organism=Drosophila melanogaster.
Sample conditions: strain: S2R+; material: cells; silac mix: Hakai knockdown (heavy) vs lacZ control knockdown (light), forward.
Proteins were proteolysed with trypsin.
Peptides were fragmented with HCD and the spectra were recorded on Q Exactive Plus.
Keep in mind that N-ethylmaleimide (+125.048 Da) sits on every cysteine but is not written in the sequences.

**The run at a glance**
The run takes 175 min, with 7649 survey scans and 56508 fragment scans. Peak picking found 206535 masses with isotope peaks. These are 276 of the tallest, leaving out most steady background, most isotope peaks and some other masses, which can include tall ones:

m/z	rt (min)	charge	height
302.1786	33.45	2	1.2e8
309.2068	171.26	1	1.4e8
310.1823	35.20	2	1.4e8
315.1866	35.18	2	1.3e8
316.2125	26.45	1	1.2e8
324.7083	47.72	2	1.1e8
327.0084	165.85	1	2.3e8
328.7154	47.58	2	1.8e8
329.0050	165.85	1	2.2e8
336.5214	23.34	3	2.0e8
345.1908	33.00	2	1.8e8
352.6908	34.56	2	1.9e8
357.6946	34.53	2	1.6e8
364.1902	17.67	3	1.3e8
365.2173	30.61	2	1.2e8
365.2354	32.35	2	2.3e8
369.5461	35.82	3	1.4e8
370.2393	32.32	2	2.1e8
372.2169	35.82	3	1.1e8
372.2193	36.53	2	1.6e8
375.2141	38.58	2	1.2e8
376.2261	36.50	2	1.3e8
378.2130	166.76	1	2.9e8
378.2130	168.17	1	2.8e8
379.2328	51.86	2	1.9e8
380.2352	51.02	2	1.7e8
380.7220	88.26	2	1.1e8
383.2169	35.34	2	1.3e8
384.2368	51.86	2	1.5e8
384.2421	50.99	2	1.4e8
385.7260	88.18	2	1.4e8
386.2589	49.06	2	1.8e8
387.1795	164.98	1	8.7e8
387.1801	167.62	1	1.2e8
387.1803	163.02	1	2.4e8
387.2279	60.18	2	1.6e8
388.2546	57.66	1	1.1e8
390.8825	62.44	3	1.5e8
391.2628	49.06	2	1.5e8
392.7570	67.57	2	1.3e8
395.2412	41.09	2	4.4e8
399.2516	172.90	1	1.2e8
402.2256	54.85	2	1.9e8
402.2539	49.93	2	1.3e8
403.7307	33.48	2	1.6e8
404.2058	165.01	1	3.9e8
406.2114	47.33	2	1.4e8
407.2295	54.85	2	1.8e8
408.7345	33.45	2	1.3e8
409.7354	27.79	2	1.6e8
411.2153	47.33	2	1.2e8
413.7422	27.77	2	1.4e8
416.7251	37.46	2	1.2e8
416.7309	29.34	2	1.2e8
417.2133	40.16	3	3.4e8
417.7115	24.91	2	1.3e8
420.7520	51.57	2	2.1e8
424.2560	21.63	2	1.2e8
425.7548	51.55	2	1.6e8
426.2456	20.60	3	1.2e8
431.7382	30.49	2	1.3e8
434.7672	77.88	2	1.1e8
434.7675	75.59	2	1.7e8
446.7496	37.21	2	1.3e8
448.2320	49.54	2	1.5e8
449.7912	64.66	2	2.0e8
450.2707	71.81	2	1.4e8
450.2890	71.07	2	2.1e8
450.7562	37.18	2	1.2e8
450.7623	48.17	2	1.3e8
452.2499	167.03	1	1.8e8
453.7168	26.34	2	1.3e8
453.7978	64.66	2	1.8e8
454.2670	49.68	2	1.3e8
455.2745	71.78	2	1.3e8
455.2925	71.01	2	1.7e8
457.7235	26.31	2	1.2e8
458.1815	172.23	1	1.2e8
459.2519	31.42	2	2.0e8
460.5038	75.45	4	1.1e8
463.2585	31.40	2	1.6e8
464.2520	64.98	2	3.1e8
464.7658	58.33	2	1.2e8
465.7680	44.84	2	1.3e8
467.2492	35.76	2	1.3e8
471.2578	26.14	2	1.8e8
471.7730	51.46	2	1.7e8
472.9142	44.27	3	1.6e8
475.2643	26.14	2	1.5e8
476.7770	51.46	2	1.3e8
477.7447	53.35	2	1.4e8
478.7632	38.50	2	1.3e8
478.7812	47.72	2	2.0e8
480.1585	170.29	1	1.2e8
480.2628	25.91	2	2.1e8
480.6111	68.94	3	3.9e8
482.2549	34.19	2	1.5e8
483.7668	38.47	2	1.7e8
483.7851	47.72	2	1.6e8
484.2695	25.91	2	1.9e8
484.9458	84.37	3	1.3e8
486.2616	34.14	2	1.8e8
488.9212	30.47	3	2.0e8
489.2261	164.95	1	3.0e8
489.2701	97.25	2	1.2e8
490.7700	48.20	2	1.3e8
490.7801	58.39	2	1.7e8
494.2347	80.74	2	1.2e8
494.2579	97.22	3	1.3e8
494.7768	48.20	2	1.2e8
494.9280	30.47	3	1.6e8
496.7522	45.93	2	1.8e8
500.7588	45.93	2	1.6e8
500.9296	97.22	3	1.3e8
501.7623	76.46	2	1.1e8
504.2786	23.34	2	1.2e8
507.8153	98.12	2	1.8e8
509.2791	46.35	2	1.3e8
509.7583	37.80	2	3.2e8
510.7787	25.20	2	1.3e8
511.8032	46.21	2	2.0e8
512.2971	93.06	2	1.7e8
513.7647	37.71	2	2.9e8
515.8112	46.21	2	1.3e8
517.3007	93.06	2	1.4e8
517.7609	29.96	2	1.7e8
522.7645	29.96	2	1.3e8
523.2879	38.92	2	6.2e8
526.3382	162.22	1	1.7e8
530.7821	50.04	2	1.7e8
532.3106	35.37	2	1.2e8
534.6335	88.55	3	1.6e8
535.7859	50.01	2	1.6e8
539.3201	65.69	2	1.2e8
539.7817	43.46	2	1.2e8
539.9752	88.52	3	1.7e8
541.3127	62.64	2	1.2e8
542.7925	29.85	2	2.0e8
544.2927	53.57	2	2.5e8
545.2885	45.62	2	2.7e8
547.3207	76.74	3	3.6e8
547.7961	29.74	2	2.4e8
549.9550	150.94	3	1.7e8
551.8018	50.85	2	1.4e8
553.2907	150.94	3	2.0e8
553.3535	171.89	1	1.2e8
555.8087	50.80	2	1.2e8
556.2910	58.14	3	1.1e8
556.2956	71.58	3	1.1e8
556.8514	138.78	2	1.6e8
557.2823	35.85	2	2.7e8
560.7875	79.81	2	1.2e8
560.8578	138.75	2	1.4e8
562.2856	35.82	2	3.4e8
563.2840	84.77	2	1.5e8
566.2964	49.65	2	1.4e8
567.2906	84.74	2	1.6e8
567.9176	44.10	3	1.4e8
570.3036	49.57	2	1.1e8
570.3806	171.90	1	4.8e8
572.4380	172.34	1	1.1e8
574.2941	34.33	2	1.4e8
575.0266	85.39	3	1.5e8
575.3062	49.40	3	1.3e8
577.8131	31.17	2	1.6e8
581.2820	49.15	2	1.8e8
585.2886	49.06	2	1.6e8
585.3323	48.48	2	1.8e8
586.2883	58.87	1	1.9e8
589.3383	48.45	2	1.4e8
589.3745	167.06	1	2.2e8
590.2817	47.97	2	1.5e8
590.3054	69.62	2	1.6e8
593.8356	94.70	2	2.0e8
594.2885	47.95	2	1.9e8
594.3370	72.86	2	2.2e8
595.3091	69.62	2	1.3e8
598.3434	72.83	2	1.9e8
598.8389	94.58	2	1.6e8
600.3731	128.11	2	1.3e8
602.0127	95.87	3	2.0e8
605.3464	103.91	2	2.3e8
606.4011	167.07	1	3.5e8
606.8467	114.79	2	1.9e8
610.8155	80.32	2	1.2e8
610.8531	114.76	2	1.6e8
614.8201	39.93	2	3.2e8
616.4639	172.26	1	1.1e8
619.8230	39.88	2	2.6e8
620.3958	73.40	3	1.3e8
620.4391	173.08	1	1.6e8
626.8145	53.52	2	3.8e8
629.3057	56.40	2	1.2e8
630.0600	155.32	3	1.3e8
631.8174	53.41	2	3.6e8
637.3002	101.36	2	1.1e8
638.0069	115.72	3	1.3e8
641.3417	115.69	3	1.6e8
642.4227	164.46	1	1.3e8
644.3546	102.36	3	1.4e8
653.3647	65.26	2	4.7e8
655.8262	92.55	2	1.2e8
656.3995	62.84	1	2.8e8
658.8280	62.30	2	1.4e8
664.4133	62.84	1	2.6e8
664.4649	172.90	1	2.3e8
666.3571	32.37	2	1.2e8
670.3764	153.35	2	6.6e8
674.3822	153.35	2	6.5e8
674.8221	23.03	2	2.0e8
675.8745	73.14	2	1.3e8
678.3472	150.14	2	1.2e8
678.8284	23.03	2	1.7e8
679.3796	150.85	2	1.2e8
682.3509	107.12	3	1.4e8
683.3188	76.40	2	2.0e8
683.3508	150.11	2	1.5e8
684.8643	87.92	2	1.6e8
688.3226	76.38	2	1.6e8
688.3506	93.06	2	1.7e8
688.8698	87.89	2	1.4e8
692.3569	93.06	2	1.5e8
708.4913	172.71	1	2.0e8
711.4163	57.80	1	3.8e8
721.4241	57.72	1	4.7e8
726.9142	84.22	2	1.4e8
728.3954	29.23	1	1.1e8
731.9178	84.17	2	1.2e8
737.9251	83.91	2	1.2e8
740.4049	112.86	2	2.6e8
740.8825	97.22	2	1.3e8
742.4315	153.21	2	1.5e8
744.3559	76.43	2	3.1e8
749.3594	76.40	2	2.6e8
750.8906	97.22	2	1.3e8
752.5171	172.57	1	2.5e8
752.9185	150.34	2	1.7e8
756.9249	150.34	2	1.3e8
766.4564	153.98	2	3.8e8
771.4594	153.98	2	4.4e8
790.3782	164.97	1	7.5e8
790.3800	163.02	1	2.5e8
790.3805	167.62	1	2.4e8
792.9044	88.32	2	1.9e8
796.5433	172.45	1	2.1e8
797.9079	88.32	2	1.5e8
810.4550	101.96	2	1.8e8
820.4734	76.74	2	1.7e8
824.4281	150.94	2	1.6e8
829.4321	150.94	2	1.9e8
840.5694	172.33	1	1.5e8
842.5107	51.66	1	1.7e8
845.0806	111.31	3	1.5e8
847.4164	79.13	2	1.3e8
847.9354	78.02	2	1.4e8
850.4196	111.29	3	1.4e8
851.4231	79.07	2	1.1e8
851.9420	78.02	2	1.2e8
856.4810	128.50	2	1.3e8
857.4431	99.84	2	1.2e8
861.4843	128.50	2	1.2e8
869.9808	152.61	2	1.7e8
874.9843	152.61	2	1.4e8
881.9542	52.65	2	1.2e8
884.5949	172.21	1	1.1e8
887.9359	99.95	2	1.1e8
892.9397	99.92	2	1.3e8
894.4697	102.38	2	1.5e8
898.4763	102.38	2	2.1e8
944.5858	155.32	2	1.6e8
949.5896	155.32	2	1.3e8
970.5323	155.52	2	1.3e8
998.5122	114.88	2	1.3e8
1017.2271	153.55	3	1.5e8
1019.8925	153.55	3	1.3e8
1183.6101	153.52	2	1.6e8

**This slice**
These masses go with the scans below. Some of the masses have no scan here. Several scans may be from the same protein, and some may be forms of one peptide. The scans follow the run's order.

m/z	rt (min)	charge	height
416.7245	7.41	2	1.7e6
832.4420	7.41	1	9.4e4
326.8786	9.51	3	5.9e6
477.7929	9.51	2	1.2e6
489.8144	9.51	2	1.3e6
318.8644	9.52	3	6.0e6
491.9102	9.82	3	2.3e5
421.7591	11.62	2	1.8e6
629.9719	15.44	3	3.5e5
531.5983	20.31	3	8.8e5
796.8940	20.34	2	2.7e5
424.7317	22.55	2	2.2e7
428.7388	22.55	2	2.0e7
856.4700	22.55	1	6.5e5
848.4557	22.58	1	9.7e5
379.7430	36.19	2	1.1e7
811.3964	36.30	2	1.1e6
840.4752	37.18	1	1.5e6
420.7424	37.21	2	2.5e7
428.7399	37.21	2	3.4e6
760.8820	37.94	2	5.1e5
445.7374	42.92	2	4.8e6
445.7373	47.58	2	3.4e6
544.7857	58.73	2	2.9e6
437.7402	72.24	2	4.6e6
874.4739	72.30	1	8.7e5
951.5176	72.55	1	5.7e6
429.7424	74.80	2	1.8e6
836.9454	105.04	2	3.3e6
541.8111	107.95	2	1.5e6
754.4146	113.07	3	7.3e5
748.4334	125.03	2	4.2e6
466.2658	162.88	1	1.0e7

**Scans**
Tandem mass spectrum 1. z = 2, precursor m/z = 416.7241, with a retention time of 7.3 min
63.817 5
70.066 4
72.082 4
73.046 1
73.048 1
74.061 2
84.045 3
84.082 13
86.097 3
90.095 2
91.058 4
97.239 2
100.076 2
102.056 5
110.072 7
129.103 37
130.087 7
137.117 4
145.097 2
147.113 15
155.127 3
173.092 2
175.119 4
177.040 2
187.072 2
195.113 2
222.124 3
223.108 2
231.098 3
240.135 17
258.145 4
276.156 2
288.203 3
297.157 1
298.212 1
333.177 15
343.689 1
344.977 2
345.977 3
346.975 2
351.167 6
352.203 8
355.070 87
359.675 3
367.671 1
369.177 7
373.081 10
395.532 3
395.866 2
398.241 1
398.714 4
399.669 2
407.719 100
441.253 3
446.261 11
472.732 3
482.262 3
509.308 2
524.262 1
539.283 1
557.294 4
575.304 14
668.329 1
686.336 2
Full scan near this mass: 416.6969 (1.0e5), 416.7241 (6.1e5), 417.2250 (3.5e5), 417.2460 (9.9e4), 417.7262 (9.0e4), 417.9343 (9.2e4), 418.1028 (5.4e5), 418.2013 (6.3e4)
Peak labels: {"147.113": "y1", "276.156": "y2", "333.177": "y3", "446.261": "y4", "575.304": "y5", "352.203": "y6^2", "258.145": "b2", "557.294": "b5", "686.336": "b6", "129.103": "y1-H2O", "130.087": "y1-NH3", "343.689": "y6-NH3^2", "240.135": "b2-H2O", "369.177": "b3-H2O", "482.262": "b4-H2O", "539.283": "b5-H2O", "668.329": "b6-H2O", "102.056": "a1", "407.719": "precursor-H2O^2", "187.072": "internal GE", "84.045": "immonium E-H2O", "84.082": "immonium K-NH3", "86.097": "immonium L/I"}
Putative peptide: EKELGEK
How sure: highly likely
Lower-ranked matches: n/a

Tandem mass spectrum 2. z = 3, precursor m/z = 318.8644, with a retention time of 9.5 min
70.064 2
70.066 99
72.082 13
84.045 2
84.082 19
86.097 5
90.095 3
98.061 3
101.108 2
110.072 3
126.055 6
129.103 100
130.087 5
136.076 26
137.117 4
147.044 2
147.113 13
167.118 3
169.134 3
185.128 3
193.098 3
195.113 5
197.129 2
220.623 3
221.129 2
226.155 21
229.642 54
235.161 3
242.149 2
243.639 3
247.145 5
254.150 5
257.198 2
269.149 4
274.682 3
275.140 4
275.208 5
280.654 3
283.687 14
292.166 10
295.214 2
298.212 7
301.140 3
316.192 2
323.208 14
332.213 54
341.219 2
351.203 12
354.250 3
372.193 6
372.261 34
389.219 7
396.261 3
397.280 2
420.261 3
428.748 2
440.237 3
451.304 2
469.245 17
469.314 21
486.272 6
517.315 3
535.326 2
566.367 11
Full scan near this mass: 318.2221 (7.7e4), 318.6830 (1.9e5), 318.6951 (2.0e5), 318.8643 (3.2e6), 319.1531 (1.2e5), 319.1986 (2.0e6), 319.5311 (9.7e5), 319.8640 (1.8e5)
Peak labels: {"147.113": "y1", "275.208": "y2", "372.261": "y3", "469.314": "y4", "235.161": "y4^2", "566.367": "y5", "283.687": "y5^2", "332.213": "y6^2", "396.261": "y7^2", "292.166": "b2", "389.219": "b3", "195.113": "b3^2", "486.272": "b4", "243.639": "b4^2", "129.103": "y1-H2O", "130.087": "y1-NH3", "257.198": "y2-H2O", "354.250": "y3-H2O", "451.304": "y4-H2O", "275.140": "b2-NH3", "372.193": "b3-NH3", "469.245": "b4-NH3", "323.208": "internal KPP", "420.261": "internal KPPP", "517.315": "internal PPPPK", "70.064": "immonium P", "84.082": "immonium K-NH3", "101.108": "immonium K", "136.076": "immonium Y"}
Putative peptide: YKPPPPKK
How sure: almost certain
Lower-ranked matches: n/a
From: Protein ROP (Rop, Q07327)

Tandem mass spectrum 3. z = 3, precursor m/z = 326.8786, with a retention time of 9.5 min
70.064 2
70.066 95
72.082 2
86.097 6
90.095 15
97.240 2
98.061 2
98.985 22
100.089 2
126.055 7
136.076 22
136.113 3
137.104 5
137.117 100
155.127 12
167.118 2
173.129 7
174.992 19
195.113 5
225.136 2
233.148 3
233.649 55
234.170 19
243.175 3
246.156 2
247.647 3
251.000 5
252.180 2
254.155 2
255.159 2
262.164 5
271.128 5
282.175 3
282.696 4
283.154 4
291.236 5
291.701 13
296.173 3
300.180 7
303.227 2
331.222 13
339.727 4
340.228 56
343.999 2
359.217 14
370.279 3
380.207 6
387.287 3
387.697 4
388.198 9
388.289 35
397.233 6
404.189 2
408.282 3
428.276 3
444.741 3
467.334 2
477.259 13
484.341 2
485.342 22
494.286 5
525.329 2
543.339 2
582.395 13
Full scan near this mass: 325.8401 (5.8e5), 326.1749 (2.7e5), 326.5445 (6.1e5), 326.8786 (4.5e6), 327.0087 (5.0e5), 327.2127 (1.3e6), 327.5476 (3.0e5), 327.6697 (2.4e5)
Peak labels: {"155.127": "y1", "291.236": "y2", "388.289": "y3", "485.342": "y4", "243.175": "y4^2", "582.395": "y5", "291.701": "y5^2", "340.228": "y6^2", "408.282": "y7^2", "300.180": "b2", "397.233": "b3", "494.286": "b4", "247.647": "b4^2", "296.173": "b5^2", "137.117": "y1-H2O", "370.279": "y3-H2O", "467.334": "y4-H2O", "283.154": "b2-NH3", "380.207": "b3-NH3", "477.259": "b4-NH3", "331.222": "internal K[Label:13C(6)15N(2)]PP", "428.276": "internal K[Label:13C(6)15N(2)]PPP", "525.329": "internal PPPPK[Label:13C(6)15N(2)]", "70.064": "immonium P", "136.076": "immonium Y"}
Putative peptide: YK[Label:13C(6)15N(2)]PPPPK[Label:13C(6)15N(2)]K[Label:13C(6)15N(2)]
How sure: almost certain
Lower-ranked matches: n/a
From: Protein ROP (Rop, Q07327)

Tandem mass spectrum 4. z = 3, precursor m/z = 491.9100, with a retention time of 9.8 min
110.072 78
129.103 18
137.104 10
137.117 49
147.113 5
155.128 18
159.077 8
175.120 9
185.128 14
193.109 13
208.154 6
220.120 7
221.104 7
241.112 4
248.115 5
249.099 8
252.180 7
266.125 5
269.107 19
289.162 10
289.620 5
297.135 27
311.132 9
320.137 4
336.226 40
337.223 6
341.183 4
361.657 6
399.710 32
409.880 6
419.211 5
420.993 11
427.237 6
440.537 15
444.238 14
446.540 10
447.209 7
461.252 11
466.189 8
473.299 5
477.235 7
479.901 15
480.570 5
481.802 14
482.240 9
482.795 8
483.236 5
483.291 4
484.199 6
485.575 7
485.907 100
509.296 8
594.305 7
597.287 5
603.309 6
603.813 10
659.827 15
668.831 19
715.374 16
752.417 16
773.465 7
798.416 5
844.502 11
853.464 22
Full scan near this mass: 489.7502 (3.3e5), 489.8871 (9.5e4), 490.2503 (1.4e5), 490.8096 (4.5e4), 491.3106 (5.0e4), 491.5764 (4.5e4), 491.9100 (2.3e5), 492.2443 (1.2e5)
Peak labels: {"155.128": "y1", "752.417": "y6", "853.464": "y7", "427.237": "y7^2", "603.309": "y10^2", "668.831": "y11^2", "269.107": "b2", "484.199": "b4", "311.132": "b5^2", "361.657": "b6^2", "137.117": "y1-H2O", "594.305": "y10-H2O^2", "659.827": "y11-H2O^2", "466.189": "b4-H2O", "241.112": "a2", "485.907": "precursor-H2O^3", "110.072": "immonium H"}
Putative peptide: HMNTHTGNR[Label:13C(6)15N(4)]PYK[Label:13C(6)15N(2)]
How sure: almost certain
Lower-ranked matches: n/a
From: Identity crisis (idc, Q9VDQ3)

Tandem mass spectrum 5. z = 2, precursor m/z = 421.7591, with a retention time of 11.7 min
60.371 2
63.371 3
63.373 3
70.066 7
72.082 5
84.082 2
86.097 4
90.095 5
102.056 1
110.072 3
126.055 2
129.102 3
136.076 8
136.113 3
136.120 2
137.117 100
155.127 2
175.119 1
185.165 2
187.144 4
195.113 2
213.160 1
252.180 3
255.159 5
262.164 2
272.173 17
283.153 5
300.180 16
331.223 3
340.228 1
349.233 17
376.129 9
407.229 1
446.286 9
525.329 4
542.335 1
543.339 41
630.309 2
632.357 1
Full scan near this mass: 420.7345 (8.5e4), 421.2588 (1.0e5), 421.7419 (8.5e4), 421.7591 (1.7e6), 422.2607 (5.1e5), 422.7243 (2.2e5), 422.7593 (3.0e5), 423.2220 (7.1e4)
Relative to scan 3, this peptide measures about 136.11 Da lighter. The peaks in common include scan 3's b2 and y1. Moved by the same mass, divided by the ion's charge: that scan's y3 to 252.180 (y2 here), y4 to 349.233 (y3 here), y5 to 446.286 (y4 here), y6^2 to 272.173 (y5^2 here), y7^2 to 340.228 (y6^2 here).
Peak labels: {"155.127": "y1", "252.180": "y2", "349.233": "y3", "446.286": "y4", "543.339": "y5", "272.173": "y5^2", "340.228": "y6^2", "300.180": "b2", "137.117": "y1-H2O", "331.223": "y3-H2O", "283.153": "b2-NH3", "195.113": "internal PP", "70.066": "immonium P", "136.076": "immonium Y"}
Putative peptide: YK[Label:13C(6)15N(2)]PPPPK[Label:13C(6)15N(2)]
How sure: almost certain
Lower-ranked matches: n/a
From: Protein ROP (Rop, Q07327)

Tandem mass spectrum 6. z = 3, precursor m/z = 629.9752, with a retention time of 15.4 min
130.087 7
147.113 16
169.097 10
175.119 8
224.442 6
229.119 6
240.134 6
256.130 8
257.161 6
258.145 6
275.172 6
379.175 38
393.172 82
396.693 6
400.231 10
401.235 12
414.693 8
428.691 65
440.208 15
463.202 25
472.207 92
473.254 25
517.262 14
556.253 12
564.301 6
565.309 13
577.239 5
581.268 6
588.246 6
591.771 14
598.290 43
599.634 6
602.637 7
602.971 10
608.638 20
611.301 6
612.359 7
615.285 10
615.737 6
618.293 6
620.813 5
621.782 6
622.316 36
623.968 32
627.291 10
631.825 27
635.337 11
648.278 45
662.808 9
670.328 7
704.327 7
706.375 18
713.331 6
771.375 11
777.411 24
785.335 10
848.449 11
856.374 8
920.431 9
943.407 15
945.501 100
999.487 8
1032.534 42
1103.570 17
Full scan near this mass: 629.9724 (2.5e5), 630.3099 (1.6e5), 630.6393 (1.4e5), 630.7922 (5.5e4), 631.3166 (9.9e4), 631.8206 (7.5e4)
Peak labels: {"147.113": "y1", "275.172": "y2", "564.301": "y5", "635.337": "y6", "706.375": "y7", "777.411": "y8", "848.449": "y9", "945.501": "y10", "473.254": "y10^2", "1032.534": "y11", "1103.570": "y12", "620.813": "y13^2", "577.239": "b5", "648.278": "b6", "785.335": "b7", "393.172": "b7^2", "856.374": "b8", "428.691": "b8^2", "943.407": "b9", "472.207": "b9^2", "556.253": "b11^2", "591.771": "b12^2", "627.291": "b13^2", "662.808": "b14^2", "713.331": "b15^2", "130.087": "y1-NH3", "257.161": "y2-H2O", "258.145": "y2-NH3", "463.202": "b9-H2O^2", "704.327": "b15-H2O^2", "608.638": "precursor-CH4SO^3", "623.968": "precursor-H2O^3", "169.097": "internal PA", "240.134": "internal PAA", "256.130": "internal ASP"}
Putative peptide: M[Oxidation]RDSAAHASPAAAATSTQK
How sure: almost certain
Lower-ranked matches: n/a
From: Identity crisis (idc, Q9VDQ3)

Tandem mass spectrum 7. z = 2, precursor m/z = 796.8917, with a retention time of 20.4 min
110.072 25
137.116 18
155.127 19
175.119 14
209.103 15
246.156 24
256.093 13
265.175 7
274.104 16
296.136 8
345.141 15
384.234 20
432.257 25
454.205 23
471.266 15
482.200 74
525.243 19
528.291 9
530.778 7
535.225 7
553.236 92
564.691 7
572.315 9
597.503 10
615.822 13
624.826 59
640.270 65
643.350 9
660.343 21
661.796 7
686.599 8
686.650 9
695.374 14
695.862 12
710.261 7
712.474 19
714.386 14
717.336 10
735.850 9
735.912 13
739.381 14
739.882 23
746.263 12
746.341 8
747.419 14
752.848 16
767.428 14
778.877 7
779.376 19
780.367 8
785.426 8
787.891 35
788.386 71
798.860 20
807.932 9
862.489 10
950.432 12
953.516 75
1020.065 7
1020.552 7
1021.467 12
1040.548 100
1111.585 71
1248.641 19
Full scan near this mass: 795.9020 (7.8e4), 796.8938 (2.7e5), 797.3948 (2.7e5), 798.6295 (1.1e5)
Peak labels: {"155.127": "y1", "384.234": "y3", "471.266": "y4", "572.315": "y5", "643.350": "y6", "714.386": "y7", "785.426": "y8", "953.516": "y10", "1040.548": "y11", "1111.585": "y12", "1248.641": "y13", "624.826": "y13^2", "660.343": "y14^2", "695.862": "y15^2", "739.381": "y16^2", "274.104": "b3", "345.141": "b4", "482.200": "b5", "553.236": "b6", "640.270": "b7", "950.432": "b11", "1021.467": "b12", "137.116": "y1-H2O", "265.175": "y2-H2O", "615.822": "y13-H2O^2", "256.093": "b3-H2O", "535.225": "b6-H2O", "454.205": "a5", "525.243": "a6", "787.891": "precursor-H2O^2", "788.386": "precursor-NH3^2", "209.103": "internal AH", "296.136": "internal HAS", "110.072": "immonium H", "739.882": "y16^2 iso1"}
Putative peptide: DSAAHASPAAAATSTQK[Label:13C(6)15N(2)]
How sure: almost certain
Lower-ranked matches: n/a
From: Identity crisis (idc, Q9VDQ3)

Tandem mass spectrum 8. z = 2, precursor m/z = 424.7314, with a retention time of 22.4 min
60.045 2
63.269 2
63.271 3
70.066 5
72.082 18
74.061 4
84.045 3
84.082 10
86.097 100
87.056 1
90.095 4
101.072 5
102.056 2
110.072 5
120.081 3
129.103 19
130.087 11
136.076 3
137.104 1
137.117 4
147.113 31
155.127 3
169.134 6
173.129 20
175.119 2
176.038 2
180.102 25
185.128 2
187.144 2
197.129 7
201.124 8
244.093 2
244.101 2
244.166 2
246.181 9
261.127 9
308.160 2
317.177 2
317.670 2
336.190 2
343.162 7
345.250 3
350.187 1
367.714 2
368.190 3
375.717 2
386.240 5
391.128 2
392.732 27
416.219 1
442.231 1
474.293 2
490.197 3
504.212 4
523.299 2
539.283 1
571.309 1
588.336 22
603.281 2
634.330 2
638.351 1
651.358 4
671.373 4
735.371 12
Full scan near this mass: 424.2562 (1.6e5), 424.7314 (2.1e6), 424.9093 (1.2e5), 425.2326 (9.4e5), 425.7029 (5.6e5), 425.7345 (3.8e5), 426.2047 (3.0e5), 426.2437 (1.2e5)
Peak labels: {"147.113": "y1", "246.181": "y2", "345.250": "y3", "474.293": "y4", "588.336": "y5", "735.371": "y6", "368.190": "y6^2", "261.127": "b2", "504.212": "b4", "603.281": "b5", "129.103": "y1-H2O", "130.087": "y1-NH3", "571.309": "y5-NH3", "671.373": "y6-CH4SO", "336.190": "y6-CH4SO^2", "197.129": "b2-CH4SO", "539.283": "b5-CH4SO", "638.351": "b6-CH4SO", "392.732": "precursor-CH4SO^2", "416.219": "precursor-NH3^2", "244.093": "internal NE", "343.162": "internal NEV", "391.128": "internal M[Oxidation]NE", "442.231": "internal NEVV", "490.197": "internal M[Oxidation]NEV", "72.082": "immonium V", "84.045": "immonium E-H2O", "84.082": "immonium K-NH3", "86.097": "immonium L/I", "87.056": "immonium N", "102.056": "immonium E"}
Putative peptide: LM[Oxidation]NEVVK
How sure: almost certain
Lower-ranked matches: n/a
From: Protein ROP (Rop, Q07327)

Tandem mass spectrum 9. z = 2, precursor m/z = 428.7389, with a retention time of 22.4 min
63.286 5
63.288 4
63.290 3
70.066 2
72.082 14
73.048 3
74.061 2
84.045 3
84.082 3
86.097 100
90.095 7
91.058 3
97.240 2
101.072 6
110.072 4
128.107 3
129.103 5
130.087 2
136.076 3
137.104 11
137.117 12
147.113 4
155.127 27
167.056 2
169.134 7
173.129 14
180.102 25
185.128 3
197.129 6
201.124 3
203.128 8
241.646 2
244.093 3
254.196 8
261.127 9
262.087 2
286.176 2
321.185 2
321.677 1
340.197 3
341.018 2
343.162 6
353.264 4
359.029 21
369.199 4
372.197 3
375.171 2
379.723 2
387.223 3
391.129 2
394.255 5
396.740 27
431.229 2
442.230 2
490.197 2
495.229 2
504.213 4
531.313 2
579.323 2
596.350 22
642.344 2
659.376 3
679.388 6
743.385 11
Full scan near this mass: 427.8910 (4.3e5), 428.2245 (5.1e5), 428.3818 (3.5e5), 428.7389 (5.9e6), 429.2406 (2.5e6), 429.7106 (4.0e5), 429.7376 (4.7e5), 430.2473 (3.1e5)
Compared with scan 8, this peptide measures about 8.01 Da heavier. Shared peaks include that scan's b2 and b4. Shifted by that mass: that scan's y1 to 155.127, y2 to 254.196, y3 to 353.264, y5 to 596.350, y6 to 743.385.
Peak labels: {"155.127": "y1", "254.196": "y2", "353.264": "y3", "596.350": "y5", "743.385": "y6", "372.197": "y6^2", "261.127": "b2", "375.171": "b3", "504.213": "b4", "137.117": "y1-H2O", "579.323": "y5-NH3", "679.388": "y6-CH4SO", "340.197": "y6-CH4SO^2", "197.129": "b2-CH4SO", "396.740": "precursor-CH4SO^2", "244.093": "internal NE", "262.087": "internal M[Oxidation]N", "343.162": "internal NEV", "391.129": "internal M[Oxidation]NE", "442.230": "internal NEVV", "490.197": "internal M[Oxidation]NEV", "72.082": "immonium V", "84.045": "immonium E-H2O", "86.097": "immonium L/I"}
Putative peptide: LM[Oxidation]NEVVK[Label:13C(6)15N(2)]
How sure: almost certain
Lower-ranked matches: n/a
From: Protein ROP (Rop, Q07327)

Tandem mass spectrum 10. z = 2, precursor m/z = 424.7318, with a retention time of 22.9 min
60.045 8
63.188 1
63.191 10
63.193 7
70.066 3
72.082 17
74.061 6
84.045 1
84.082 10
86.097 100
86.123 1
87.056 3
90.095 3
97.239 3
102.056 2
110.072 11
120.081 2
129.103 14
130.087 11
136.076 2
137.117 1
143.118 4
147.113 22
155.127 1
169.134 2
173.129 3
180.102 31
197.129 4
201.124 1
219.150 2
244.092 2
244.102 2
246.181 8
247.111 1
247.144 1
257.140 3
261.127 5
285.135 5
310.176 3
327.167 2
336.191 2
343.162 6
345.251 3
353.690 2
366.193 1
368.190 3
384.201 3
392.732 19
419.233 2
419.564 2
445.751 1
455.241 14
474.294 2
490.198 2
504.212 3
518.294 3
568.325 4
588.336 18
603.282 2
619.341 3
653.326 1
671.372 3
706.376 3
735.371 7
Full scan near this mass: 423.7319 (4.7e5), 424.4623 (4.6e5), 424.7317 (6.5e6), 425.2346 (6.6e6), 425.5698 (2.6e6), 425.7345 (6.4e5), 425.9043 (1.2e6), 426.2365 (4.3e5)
The same precursor as scan 8 and at about the same time. The peaks in common include scan 8's b5, y1, y2, y3, y4, y5, y6 and y6^2.
Peak labels: {"147.113": "y1", "246.181": "y2", "345.251": "y3", "474.294": "y4", "588.336": "y5", "735.371": "y6", "368.190": "y6^2", "261.127": "b2", "504.212": "b4", "603.282": "b5", "129.103": "y1-H2O", "130.087": "y1-NH3", "671.372": "y6-CH4SO", "336.191": "y6-CH4SO^2", "197.129": "b2-CH4SO", "392.732": "precursor-CH4SO^2", "244.092": "internal NE", "343.162": "internal NEV", "490.198": "internal M[Oxidation]NEV", "72.082": "immonium V", "84.045": "immonium E-H2O", "84.082": "immonium K-NH3", "86.097": "immonium L/I", "87.056": "immonium N", "102.056": "immonium E"}
Putative peptide: LM[Oxidation]NEVVK
How sure: almost certain
Lower-ranked matches: n/a
From: Protein ROP (Rop, Q07327)

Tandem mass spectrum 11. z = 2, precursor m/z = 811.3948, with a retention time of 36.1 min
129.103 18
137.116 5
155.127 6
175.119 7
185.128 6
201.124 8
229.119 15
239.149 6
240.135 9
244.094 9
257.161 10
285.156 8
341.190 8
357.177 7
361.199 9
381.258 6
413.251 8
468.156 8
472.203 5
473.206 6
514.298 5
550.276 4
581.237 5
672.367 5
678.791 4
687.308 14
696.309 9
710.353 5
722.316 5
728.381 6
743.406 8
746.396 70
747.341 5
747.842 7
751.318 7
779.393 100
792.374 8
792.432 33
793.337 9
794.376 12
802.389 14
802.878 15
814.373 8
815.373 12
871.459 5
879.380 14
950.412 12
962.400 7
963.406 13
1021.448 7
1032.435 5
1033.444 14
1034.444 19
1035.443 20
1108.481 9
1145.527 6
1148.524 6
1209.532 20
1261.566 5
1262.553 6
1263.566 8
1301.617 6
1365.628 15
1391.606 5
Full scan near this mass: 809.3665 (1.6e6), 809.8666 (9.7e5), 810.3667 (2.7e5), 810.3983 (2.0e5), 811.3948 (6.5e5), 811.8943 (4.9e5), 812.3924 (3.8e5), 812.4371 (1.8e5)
Peak labels: {"175.119": "y1", "361.199": "y2", "751.318": "y6", "879.380": "y8", "950.412": "y9", "1021.448": "y10", "1108.481": "y11", "1209.532": "y12", "1365.628": "y14", "747.341": "y15^2", "257.161": "b2", "413.251": "b4", "514.298": "b5", "672.367": "b7", "743.406": "b8", "871.459": "b10", "1261.566": "b14", "473.206": "y3-NH3", "815.373": "y8-CH4SO", "1145.527": "y12-CH4SO", "1301.617": "y14-CH4SO", "239.149": "b2-H2O", "240.135": "b2-NH3", "779.393": "precursor-CH4SO^2", "802.389": "precursor-H2O^2", "802.878": "precursor-NH3^2", "285.156": "internal QGV", "747.842": "y15^2 iso1"}
Putative peptide: KQGVTSAAGAGGM[Oxidation]EWR
How sure: almost certain
Lower-ranked matches: n/a
From: Protein ROP (Rop, Q07327)

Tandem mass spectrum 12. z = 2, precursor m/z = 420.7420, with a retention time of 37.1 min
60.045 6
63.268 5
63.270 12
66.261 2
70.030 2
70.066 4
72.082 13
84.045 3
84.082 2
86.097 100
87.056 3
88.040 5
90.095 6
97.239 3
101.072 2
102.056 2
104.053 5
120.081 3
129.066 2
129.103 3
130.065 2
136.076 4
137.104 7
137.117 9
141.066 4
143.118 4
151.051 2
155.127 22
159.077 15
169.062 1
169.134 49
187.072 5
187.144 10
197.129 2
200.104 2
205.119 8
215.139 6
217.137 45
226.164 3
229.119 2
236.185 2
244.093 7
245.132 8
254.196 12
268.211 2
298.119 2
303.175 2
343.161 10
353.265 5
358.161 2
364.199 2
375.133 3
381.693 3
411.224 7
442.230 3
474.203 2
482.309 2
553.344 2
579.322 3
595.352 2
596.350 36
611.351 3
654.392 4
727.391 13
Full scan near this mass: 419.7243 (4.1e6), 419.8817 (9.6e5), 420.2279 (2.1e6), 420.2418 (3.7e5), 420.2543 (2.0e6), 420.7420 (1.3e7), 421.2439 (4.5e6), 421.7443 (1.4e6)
Against scan 9, this peptide measures about 15.99 Da lighter. The peaks in common include scan 9's y1, y2, y3 and y5. Moved by the same mass, divided by the ion's charge: scan 9's b2 to 245.132, y6 to 727.391, y6^2 to 364.199.
Peak labels: {"155.127": "y1", "254.196": "y2", "353.265": "y3", "482.309": "y4", "596.350": "y5", "727.391": "y6", "364.199": "y6^2", "245.132": "b2", "137.117": "y1-H2O", "236.185": "y2-H2O", "579.322": "y5-NH3", "217.137": "a2", "229.119": "internal EV", "244.093": "internal NE", "343.161": "internal NEV", "375.133": "internal MNE", "442.230": "internal NEVV", "474.203": "internal MNEV", "72.082": "immonium V", "84.045": "immonium E-H2O", "86.097": "immonium L/I", "87.056": "immonium N", "102.056": "immonium E", "104.053": "immonium M"}
Putative peptide: LMNEVVK[Label:13C(6)15N(2)]
How sure: almost certain
Lower-ranked matches: n/a
From: Protein ROP (Rop, Q07327)

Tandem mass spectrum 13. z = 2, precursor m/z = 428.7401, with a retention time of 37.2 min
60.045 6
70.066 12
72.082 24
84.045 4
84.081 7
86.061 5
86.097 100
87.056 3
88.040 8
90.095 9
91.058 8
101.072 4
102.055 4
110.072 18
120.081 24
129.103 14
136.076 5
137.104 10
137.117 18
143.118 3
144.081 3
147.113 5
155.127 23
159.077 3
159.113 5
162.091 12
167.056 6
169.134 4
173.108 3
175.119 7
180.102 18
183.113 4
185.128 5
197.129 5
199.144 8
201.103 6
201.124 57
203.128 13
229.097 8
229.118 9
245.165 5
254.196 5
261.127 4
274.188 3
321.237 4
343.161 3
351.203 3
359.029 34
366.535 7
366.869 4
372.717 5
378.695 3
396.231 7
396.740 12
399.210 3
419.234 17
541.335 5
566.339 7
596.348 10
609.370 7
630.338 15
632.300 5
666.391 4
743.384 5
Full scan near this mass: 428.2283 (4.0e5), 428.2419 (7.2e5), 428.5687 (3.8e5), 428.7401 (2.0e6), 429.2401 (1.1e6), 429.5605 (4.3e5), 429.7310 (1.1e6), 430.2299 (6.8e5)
Peak labels: {"155.127": "y1", "254.196": "y2", "596.348": "y5", "743.384": "y6", "261.127": "b2", "137.117": "y1-H2O", "197.129": "b2-CH4SO", "396.740": "precursor-CH4SO^2", "343.161": "internal NEV", "72.082": "immonium V", "84.045": "immonium E-H2O", "86.097": "immonium L/I", "87.056": "immonium N", "102.055": "immonium E"}
Putative peptide: LM[Oxidation]NEVVK[Label:13C(6)15N(2)]
How sure: about even
Lower-ranked matches: n/a
From: Protein ROP (Rop, Q07327), if the peptide is right

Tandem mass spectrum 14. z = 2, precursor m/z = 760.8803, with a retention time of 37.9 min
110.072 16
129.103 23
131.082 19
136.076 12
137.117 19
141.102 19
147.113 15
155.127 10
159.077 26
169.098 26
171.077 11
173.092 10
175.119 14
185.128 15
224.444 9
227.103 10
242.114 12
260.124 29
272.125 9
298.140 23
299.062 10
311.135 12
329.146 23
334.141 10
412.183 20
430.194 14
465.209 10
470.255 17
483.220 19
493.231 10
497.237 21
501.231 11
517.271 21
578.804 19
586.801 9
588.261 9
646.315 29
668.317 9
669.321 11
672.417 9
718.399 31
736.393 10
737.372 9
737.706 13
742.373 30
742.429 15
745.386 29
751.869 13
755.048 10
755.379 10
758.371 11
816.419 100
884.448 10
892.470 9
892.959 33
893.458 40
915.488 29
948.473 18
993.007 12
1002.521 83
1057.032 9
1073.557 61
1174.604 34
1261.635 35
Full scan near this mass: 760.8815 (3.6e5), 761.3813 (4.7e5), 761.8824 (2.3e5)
Peak labels: {"155.127": "y1", "517.271": "y5", "646.315": "y6", "745.386": "y7", "816.419": "y8", "915.488": "y9", "1002.521": "y10", "1073.557": "y11", "1174.604": "y12", "1261.635": "y13", "159.077": "b2", "260.124": "b3", "137.117": "y1-H2O", "578.804": "y12-H2O^2", "242.114": "b3-H2O", "329.146": "b4-H2O", "430.194": "b5-H2O", "501.231": "b6-H2O", "588.261": "b7-H2O", "758.371": "b9-H2O", "131.082": "a2", "751.869": "precursor-H2O^2", "173.092": "internal AT"}
Putative peptide: SATSTASVAVESSTSK[Label:13C(6)15N(2)]
How sure: almost certain
Lower-ranked matches: n/a
From: Identity crisis (idc, Q9VDQ3)

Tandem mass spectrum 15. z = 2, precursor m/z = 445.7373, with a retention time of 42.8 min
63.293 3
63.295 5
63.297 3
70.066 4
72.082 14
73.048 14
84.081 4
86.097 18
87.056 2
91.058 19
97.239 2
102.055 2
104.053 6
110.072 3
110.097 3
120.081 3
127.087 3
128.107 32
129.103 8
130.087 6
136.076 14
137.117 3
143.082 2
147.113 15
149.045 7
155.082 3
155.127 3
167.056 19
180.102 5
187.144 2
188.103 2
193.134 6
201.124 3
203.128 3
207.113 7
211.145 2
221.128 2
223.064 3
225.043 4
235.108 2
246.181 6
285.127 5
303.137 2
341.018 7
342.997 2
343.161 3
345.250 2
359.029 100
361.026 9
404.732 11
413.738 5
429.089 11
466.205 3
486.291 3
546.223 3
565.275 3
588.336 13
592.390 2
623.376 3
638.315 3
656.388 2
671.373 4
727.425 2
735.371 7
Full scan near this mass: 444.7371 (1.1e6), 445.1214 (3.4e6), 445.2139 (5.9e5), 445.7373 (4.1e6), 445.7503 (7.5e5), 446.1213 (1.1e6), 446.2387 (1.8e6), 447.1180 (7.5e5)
Relative to scan 10, the neutral mass is about 42.01 Da heavier. Recurring here: scan 10's y1, y2, y3, y5 and y6. Shifted by that mass: that scan's b2 to 303.137, b4 to 546.223.
Peak labels: {"147.113": "y1", "246.181": "y2", "345.250": "y3", "588.336": "y5", "735.371": "y6", "303.137": "b2", "546.223": "b4", "129.103": "y1-H2O", "130.087": "y1-NH3", "671.373": "y6-CH4SO", "285.127": "b2-H2O", "128.107": "a1", "413.738": "precursor-CH4SO^2", "343.161": "internal NEV", "72.082": "immonium V", "84.081": "immonium K-NH3", "86.097": "immonium L/I", "87.056": "immonium N", "102.055": "immonium E", "104.053": "immonium M"}
Putative peptide: [Acetyl]-LM[Oxidation]NEVVK
How sure: highly likely
Lower-ranked matches: n/a
From: Protein ROP (Rop, Q07327)

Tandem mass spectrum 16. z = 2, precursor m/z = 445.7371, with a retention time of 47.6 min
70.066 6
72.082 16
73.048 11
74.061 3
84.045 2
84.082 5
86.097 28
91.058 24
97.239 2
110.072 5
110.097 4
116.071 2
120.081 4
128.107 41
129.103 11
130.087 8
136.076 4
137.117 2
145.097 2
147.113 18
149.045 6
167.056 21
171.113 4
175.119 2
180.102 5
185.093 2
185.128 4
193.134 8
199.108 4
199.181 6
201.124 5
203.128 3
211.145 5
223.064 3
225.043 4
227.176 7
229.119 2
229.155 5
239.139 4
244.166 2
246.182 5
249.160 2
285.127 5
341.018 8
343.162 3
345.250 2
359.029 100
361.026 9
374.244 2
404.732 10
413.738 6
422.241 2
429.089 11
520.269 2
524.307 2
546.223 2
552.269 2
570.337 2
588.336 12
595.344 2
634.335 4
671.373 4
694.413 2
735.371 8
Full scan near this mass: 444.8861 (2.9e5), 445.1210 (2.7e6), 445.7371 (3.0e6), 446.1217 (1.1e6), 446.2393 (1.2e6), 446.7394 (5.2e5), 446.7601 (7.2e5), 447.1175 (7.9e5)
The same precursor as scan 15, but 5 min later. The peaks in common include that scan's b4, y1, y2, y3, y5 and y6.
Peak labels: {"147.113": "y1", "246.182": "y2", "345.250": "y3", "588.336": "y5", "735.371": "y6", "546.223": "b4", "129.103": "y1-H2O", "130.087": "y1-NH3", "229.155": "y2-NH3", "671.373": "y6-CH4SO", "239.139": "b2-CH4SO", "285.127": "b2-H2O", "128.107": "a1", "413.738": "precursor-CH4SO^2", "343.162": "internal NEV", "72.082": "immonium V", "84.045": "immonium E-H2O", "84.082": "immonium K-NH3", "86.097": "immonium L/I"}
Putative peptide: [Acetyl]-LM[Oxidation]NEVVK
How sure: highly likely
Lower-ranked matches: n/a
From: Protein ROP (Rop, Q07327)

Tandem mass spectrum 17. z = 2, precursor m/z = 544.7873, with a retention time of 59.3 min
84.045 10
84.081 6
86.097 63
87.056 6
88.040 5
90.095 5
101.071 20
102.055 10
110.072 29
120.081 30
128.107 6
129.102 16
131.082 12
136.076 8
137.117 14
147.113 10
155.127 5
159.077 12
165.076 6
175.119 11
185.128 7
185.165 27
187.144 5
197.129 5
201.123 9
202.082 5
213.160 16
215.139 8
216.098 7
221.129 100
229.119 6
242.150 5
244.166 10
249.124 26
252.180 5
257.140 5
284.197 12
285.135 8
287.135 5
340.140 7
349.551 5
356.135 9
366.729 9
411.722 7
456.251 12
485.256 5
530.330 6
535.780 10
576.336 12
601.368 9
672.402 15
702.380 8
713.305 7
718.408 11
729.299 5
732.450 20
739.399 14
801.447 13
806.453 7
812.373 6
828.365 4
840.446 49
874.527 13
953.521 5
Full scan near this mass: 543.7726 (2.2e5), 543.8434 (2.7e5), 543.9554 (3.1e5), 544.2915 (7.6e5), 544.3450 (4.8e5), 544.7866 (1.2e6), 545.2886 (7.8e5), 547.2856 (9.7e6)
Peak labels: {"147.113": "y1", "576.336": "y5", "739.399": "y6", "840.446": "y7", "249.124": "b2", "129.102": "y1-H2O", "411.722": "y7-H2O^2", "485.256": "y8-H2O^2", "221.129": "a2", "535.780": "precursor-H2O^2", "187.144": "internal TL-CO", "197.129": "internal TL-H2O", "215.139": "internal TL", "216.098": "internal TN", "84.081": "immonium K-NH3", "86.097": "immonium L/I", "87.056": "immonium N", "120.081": "immonium F", "136.076": "immonium Y"}
Putative peptide: TFTYTNTLK
How sure: almost certain
Lower-ranked matches: n/a
From: Identity crisis (idc, Q9VDQ3)

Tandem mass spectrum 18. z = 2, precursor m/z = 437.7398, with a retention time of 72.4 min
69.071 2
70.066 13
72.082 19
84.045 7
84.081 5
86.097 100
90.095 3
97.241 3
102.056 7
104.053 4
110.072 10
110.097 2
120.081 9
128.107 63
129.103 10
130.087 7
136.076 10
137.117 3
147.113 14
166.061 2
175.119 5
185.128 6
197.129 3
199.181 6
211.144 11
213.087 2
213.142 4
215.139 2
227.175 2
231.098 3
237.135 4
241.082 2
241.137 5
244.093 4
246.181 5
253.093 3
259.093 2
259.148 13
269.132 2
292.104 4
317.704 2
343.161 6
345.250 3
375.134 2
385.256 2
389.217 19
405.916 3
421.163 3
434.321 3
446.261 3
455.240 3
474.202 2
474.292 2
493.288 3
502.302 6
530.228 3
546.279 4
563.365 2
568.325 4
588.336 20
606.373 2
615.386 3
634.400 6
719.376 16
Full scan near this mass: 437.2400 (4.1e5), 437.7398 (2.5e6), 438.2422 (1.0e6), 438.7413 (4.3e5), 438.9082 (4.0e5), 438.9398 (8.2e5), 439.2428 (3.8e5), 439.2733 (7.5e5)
Compared with scan 16, this peptide measures about 15.99 Da lighter. Recurring here: scan 16's y1, y2, y3 and y5. Shifted by that mass: that scan's b4 to 530.228, y6 to 719.376.
Peak labels: {"147.113": "y1", "246.181": "y2", "345.250": "y3", "474.292": "y4", "588.336": "y5", "719.376": "y6", "530.228": "b4", "129.103": "y1-H2O", "130.087": "y1-NH3", "269.132": "b2-H2O", "128.107": "a1", "259.148": "a2", "244.093": "internal NE", "343.161": "internal NEV", "375.134": "internal MNE", "474.202": "internal MNEV", "72.082": "immonium V", "84.045": "immonium E-H2O", "84.081": "immonium K-NH3", "86.097": "immonium L/I", "102.056": "immonium E", "104.053": "immonium M"}
Putative peptide: [Acetyl]-LMNEVVK
How sure: highly likely
Lower-ranked matches: n/a
From: Protein ROP (Rop, Q07327)

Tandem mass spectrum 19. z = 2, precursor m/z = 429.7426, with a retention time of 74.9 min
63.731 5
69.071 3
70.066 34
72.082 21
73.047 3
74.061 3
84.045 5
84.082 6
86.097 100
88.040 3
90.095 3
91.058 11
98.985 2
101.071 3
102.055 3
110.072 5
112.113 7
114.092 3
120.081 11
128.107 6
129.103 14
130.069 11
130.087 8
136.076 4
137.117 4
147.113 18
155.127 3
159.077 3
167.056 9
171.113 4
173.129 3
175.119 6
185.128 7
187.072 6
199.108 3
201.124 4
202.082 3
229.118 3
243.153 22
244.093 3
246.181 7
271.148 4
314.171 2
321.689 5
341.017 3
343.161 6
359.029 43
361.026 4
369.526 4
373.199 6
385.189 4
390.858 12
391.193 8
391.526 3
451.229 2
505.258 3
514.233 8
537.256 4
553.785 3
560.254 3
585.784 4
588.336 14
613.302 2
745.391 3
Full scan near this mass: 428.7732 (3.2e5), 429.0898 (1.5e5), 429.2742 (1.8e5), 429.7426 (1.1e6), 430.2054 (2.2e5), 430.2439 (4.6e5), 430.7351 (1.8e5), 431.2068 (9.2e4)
Peak labels: none made
Putative peptide: none found

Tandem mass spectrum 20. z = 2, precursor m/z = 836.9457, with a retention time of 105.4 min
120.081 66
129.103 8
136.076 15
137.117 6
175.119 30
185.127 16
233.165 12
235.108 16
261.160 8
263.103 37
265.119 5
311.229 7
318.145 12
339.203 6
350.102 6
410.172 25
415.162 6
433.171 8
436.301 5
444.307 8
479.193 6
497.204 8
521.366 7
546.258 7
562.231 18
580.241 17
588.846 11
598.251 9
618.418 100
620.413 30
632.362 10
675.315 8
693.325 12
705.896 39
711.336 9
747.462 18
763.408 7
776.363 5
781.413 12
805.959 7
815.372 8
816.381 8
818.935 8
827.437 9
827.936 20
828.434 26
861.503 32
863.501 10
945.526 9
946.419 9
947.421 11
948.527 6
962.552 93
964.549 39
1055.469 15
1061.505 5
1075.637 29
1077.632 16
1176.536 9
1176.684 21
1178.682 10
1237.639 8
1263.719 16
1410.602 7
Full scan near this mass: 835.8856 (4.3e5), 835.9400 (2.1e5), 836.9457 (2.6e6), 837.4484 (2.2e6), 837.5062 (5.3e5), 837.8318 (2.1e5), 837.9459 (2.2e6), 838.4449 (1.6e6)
Peak labels: none made
Putative peptide: unknown

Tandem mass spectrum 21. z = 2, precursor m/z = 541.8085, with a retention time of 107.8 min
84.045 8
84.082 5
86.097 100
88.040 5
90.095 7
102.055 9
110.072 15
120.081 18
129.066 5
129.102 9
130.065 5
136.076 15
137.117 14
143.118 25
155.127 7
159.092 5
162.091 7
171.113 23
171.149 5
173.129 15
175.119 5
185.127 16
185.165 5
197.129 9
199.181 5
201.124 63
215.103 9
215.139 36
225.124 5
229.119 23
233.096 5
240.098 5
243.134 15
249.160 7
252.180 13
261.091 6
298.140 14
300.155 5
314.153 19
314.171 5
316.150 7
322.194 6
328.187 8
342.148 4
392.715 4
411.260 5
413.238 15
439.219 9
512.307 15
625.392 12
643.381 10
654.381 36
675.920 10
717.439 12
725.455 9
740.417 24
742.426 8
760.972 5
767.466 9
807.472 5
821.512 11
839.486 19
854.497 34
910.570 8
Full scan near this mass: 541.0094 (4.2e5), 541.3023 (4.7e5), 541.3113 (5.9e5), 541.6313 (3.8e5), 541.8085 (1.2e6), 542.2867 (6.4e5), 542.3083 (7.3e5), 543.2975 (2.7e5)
Peak labels: {"185.127": "y1", "654.381": "y6", "767.466": "y7", "854.497": "y8", "229.119": "b2", "316.150": "b3", "298.140": "b3-H2O", "88.040": "a1", "201.124": "a2", "300.155": "internal IGE", "413.238": "internal EVLA", "84.045": "immonium E-H2O", "86.097": "immonium L/I", "102.055": "immonium E"}
Putative peptide: DISIGEVLAR[Label:13C(6)15N(4)]
How sure: about even
Lower-ranked matches: n/a
From: Identity crisis (idc, Q9VDQ3), if the peptide is right

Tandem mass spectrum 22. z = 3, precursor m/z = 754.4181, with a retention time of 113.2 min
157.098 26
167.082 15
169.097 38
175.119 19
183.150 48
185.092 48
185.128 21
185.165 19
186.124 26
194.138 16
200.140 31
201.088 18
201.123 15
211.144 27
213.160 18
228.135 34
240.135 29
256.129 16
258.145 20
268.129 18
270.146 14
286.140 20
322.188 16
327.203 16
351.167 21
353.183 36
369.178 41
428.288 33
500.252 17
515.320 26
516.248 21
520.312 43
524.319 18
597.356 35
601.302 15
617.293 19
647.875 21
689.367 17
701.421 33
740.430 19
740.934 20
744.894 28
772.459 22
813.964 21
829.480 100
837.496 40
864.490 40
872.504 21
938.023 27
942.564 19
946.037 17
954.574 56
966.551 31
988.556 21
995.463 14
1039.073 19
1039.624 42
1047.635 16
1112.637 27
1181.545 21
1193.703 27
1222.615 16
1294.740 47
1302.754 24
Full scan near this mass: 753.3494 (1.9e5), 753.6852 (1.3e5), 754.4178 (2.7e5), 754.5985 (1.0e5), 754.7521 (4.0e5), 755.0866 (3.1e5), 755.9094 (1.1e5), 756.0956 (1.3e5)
Peak labels: none made
Putative peptide: none found

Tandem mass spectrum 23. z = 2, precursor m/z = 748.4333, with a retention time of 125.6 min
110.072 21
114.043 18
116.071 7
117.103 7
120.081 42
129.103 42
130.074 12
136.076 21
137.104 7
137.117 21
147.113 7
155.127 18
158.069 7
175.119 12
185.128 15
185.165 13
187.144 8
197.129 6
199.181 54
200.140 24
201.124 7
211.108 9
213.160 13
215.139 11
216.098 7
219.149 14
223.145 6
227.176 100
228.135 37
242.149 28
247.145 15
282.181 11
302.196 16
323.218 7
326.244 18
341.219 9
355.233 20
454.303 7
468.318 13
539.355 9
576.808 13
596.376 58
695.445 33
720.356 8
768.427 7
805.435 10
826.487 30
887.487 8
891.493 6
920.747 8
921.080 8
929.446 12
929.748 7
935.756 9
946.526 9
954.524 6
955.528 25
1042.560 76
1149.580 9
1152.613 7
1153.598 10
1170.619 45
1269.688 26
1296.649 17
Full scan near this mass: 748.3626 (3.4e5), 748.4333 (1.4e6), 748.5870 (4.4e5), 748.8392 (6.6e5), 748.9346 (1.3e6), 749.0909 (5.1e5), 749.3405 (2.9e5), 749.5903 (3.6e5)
Peak labels: none made
Putative peptide: unassigned

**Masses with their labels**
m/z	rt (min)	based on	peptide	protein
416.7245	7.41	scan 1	EKELGEK	-
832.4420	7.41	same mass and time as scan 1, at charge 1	EKELGEK	-
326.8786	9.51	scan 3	YK[Label:13C(6)15N(2)]PPPPK[Label:13C(6)15N(2)]K[Label:13C(6)15N(2)]	Rop
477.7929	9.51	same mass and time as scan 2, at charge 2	YKPPPPKK	Rop
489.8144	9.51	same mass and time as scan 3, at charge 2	YK[Label:13C(6)15N(2)]PPPPK[Label:13C(6)15N(2)]K[Label:13C(6)15N(2)]	Rop
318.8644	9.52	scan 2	YKPPPPKK	Rop
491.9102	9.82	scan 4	HMNTHTGNR[Label:13C(6)15N(4)]PYK[Label:13C(6)15N(2)]	idc
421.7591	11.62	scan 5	YK[Label:13C(6)15N(2)]PPPPK[Label:13C(6)15N(2)]	Rop
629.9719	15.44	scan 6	M[Oxidation]RDSAAHASPAAAATSTQK	idc
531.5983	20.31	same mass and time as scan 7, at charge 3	DSAAHASPAAAATSTQK[Label:13C(6)15N(2)]	idc
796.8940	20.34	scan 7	DSAAHASPAAAATSTQK[Label:13C(6)15N(2)]	idc
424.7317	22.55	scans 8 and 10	LM[Oxidation]NEVVK	Rop
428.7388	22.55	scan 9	LM[Oxidation]NEVVK[Label:13C(6)15N(2)]	Rop
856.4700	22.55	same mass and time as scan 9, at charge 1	LM[Oxidation]NEVVK[Label:13C(6)15N(2)]	Rop
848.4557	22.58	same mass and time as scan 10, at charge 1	LM[Oxidation]NEVVK	Rop
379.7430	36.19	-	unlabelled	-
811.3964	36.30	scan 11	KQGVTSAAGAGGM[Oxidation]EWR	Rop
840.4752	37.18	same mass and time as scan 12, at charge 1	LMNEVVK[Label:13C(6)15N(2)]	Rop
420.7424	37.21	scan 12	LMNEVVK[Label:13C(6)15N(2)]	Rop
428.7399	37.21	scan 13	LM[Oxidation]NEVVK[Label:13C(6)15N(2)] (only a guess)	Rop, if the peptide is right
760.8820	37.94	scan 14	SATSTASVAVESSTSK[Label:13C(6)15N(2)]	idc
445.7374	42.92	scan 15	[Acetyl]-LM[Oxidation]NEVVK	Rop
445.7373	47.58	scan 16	[Acetyl]-LM[Oxidation]NEVVK	Rop
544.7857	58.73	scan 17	TFTYTNTLK	idc
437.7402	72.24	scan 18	[Acetyl]-LMNEVVK	Rop
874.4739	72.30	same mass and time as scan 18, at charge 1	[Acetyl]-LMNEVVK	Rop
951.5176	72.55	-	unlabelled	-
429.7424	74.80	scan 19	unlabelled	-
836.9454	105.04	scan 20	unlabelled	-
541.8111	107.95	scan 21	DISIGEVLAR[Label:13C(6)15N(4)] (uncertain)	idc, if the peptide is right
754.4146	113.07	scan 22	unlabelled	-
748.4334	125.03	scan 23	unlabelled	-
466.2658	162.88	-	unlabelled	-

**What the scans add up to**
- Scans 2, 3, 5, 8, 9, 10, 11, 12, 15, 16 and 18: 4 peptides of Protein ROP (Rop, Q07327). These scans cover residues 11-40 of its 597 residues. Scan 13 may belong here too.
- Scans 4, 6, 7, 14 and 17: 5 peptides of Identity crisis (idc, Q9VDQ3). These scans cover residues 1-19, 284-299, 406-417 and 452-460 of its 521 residues. Scan 21 may belong here too.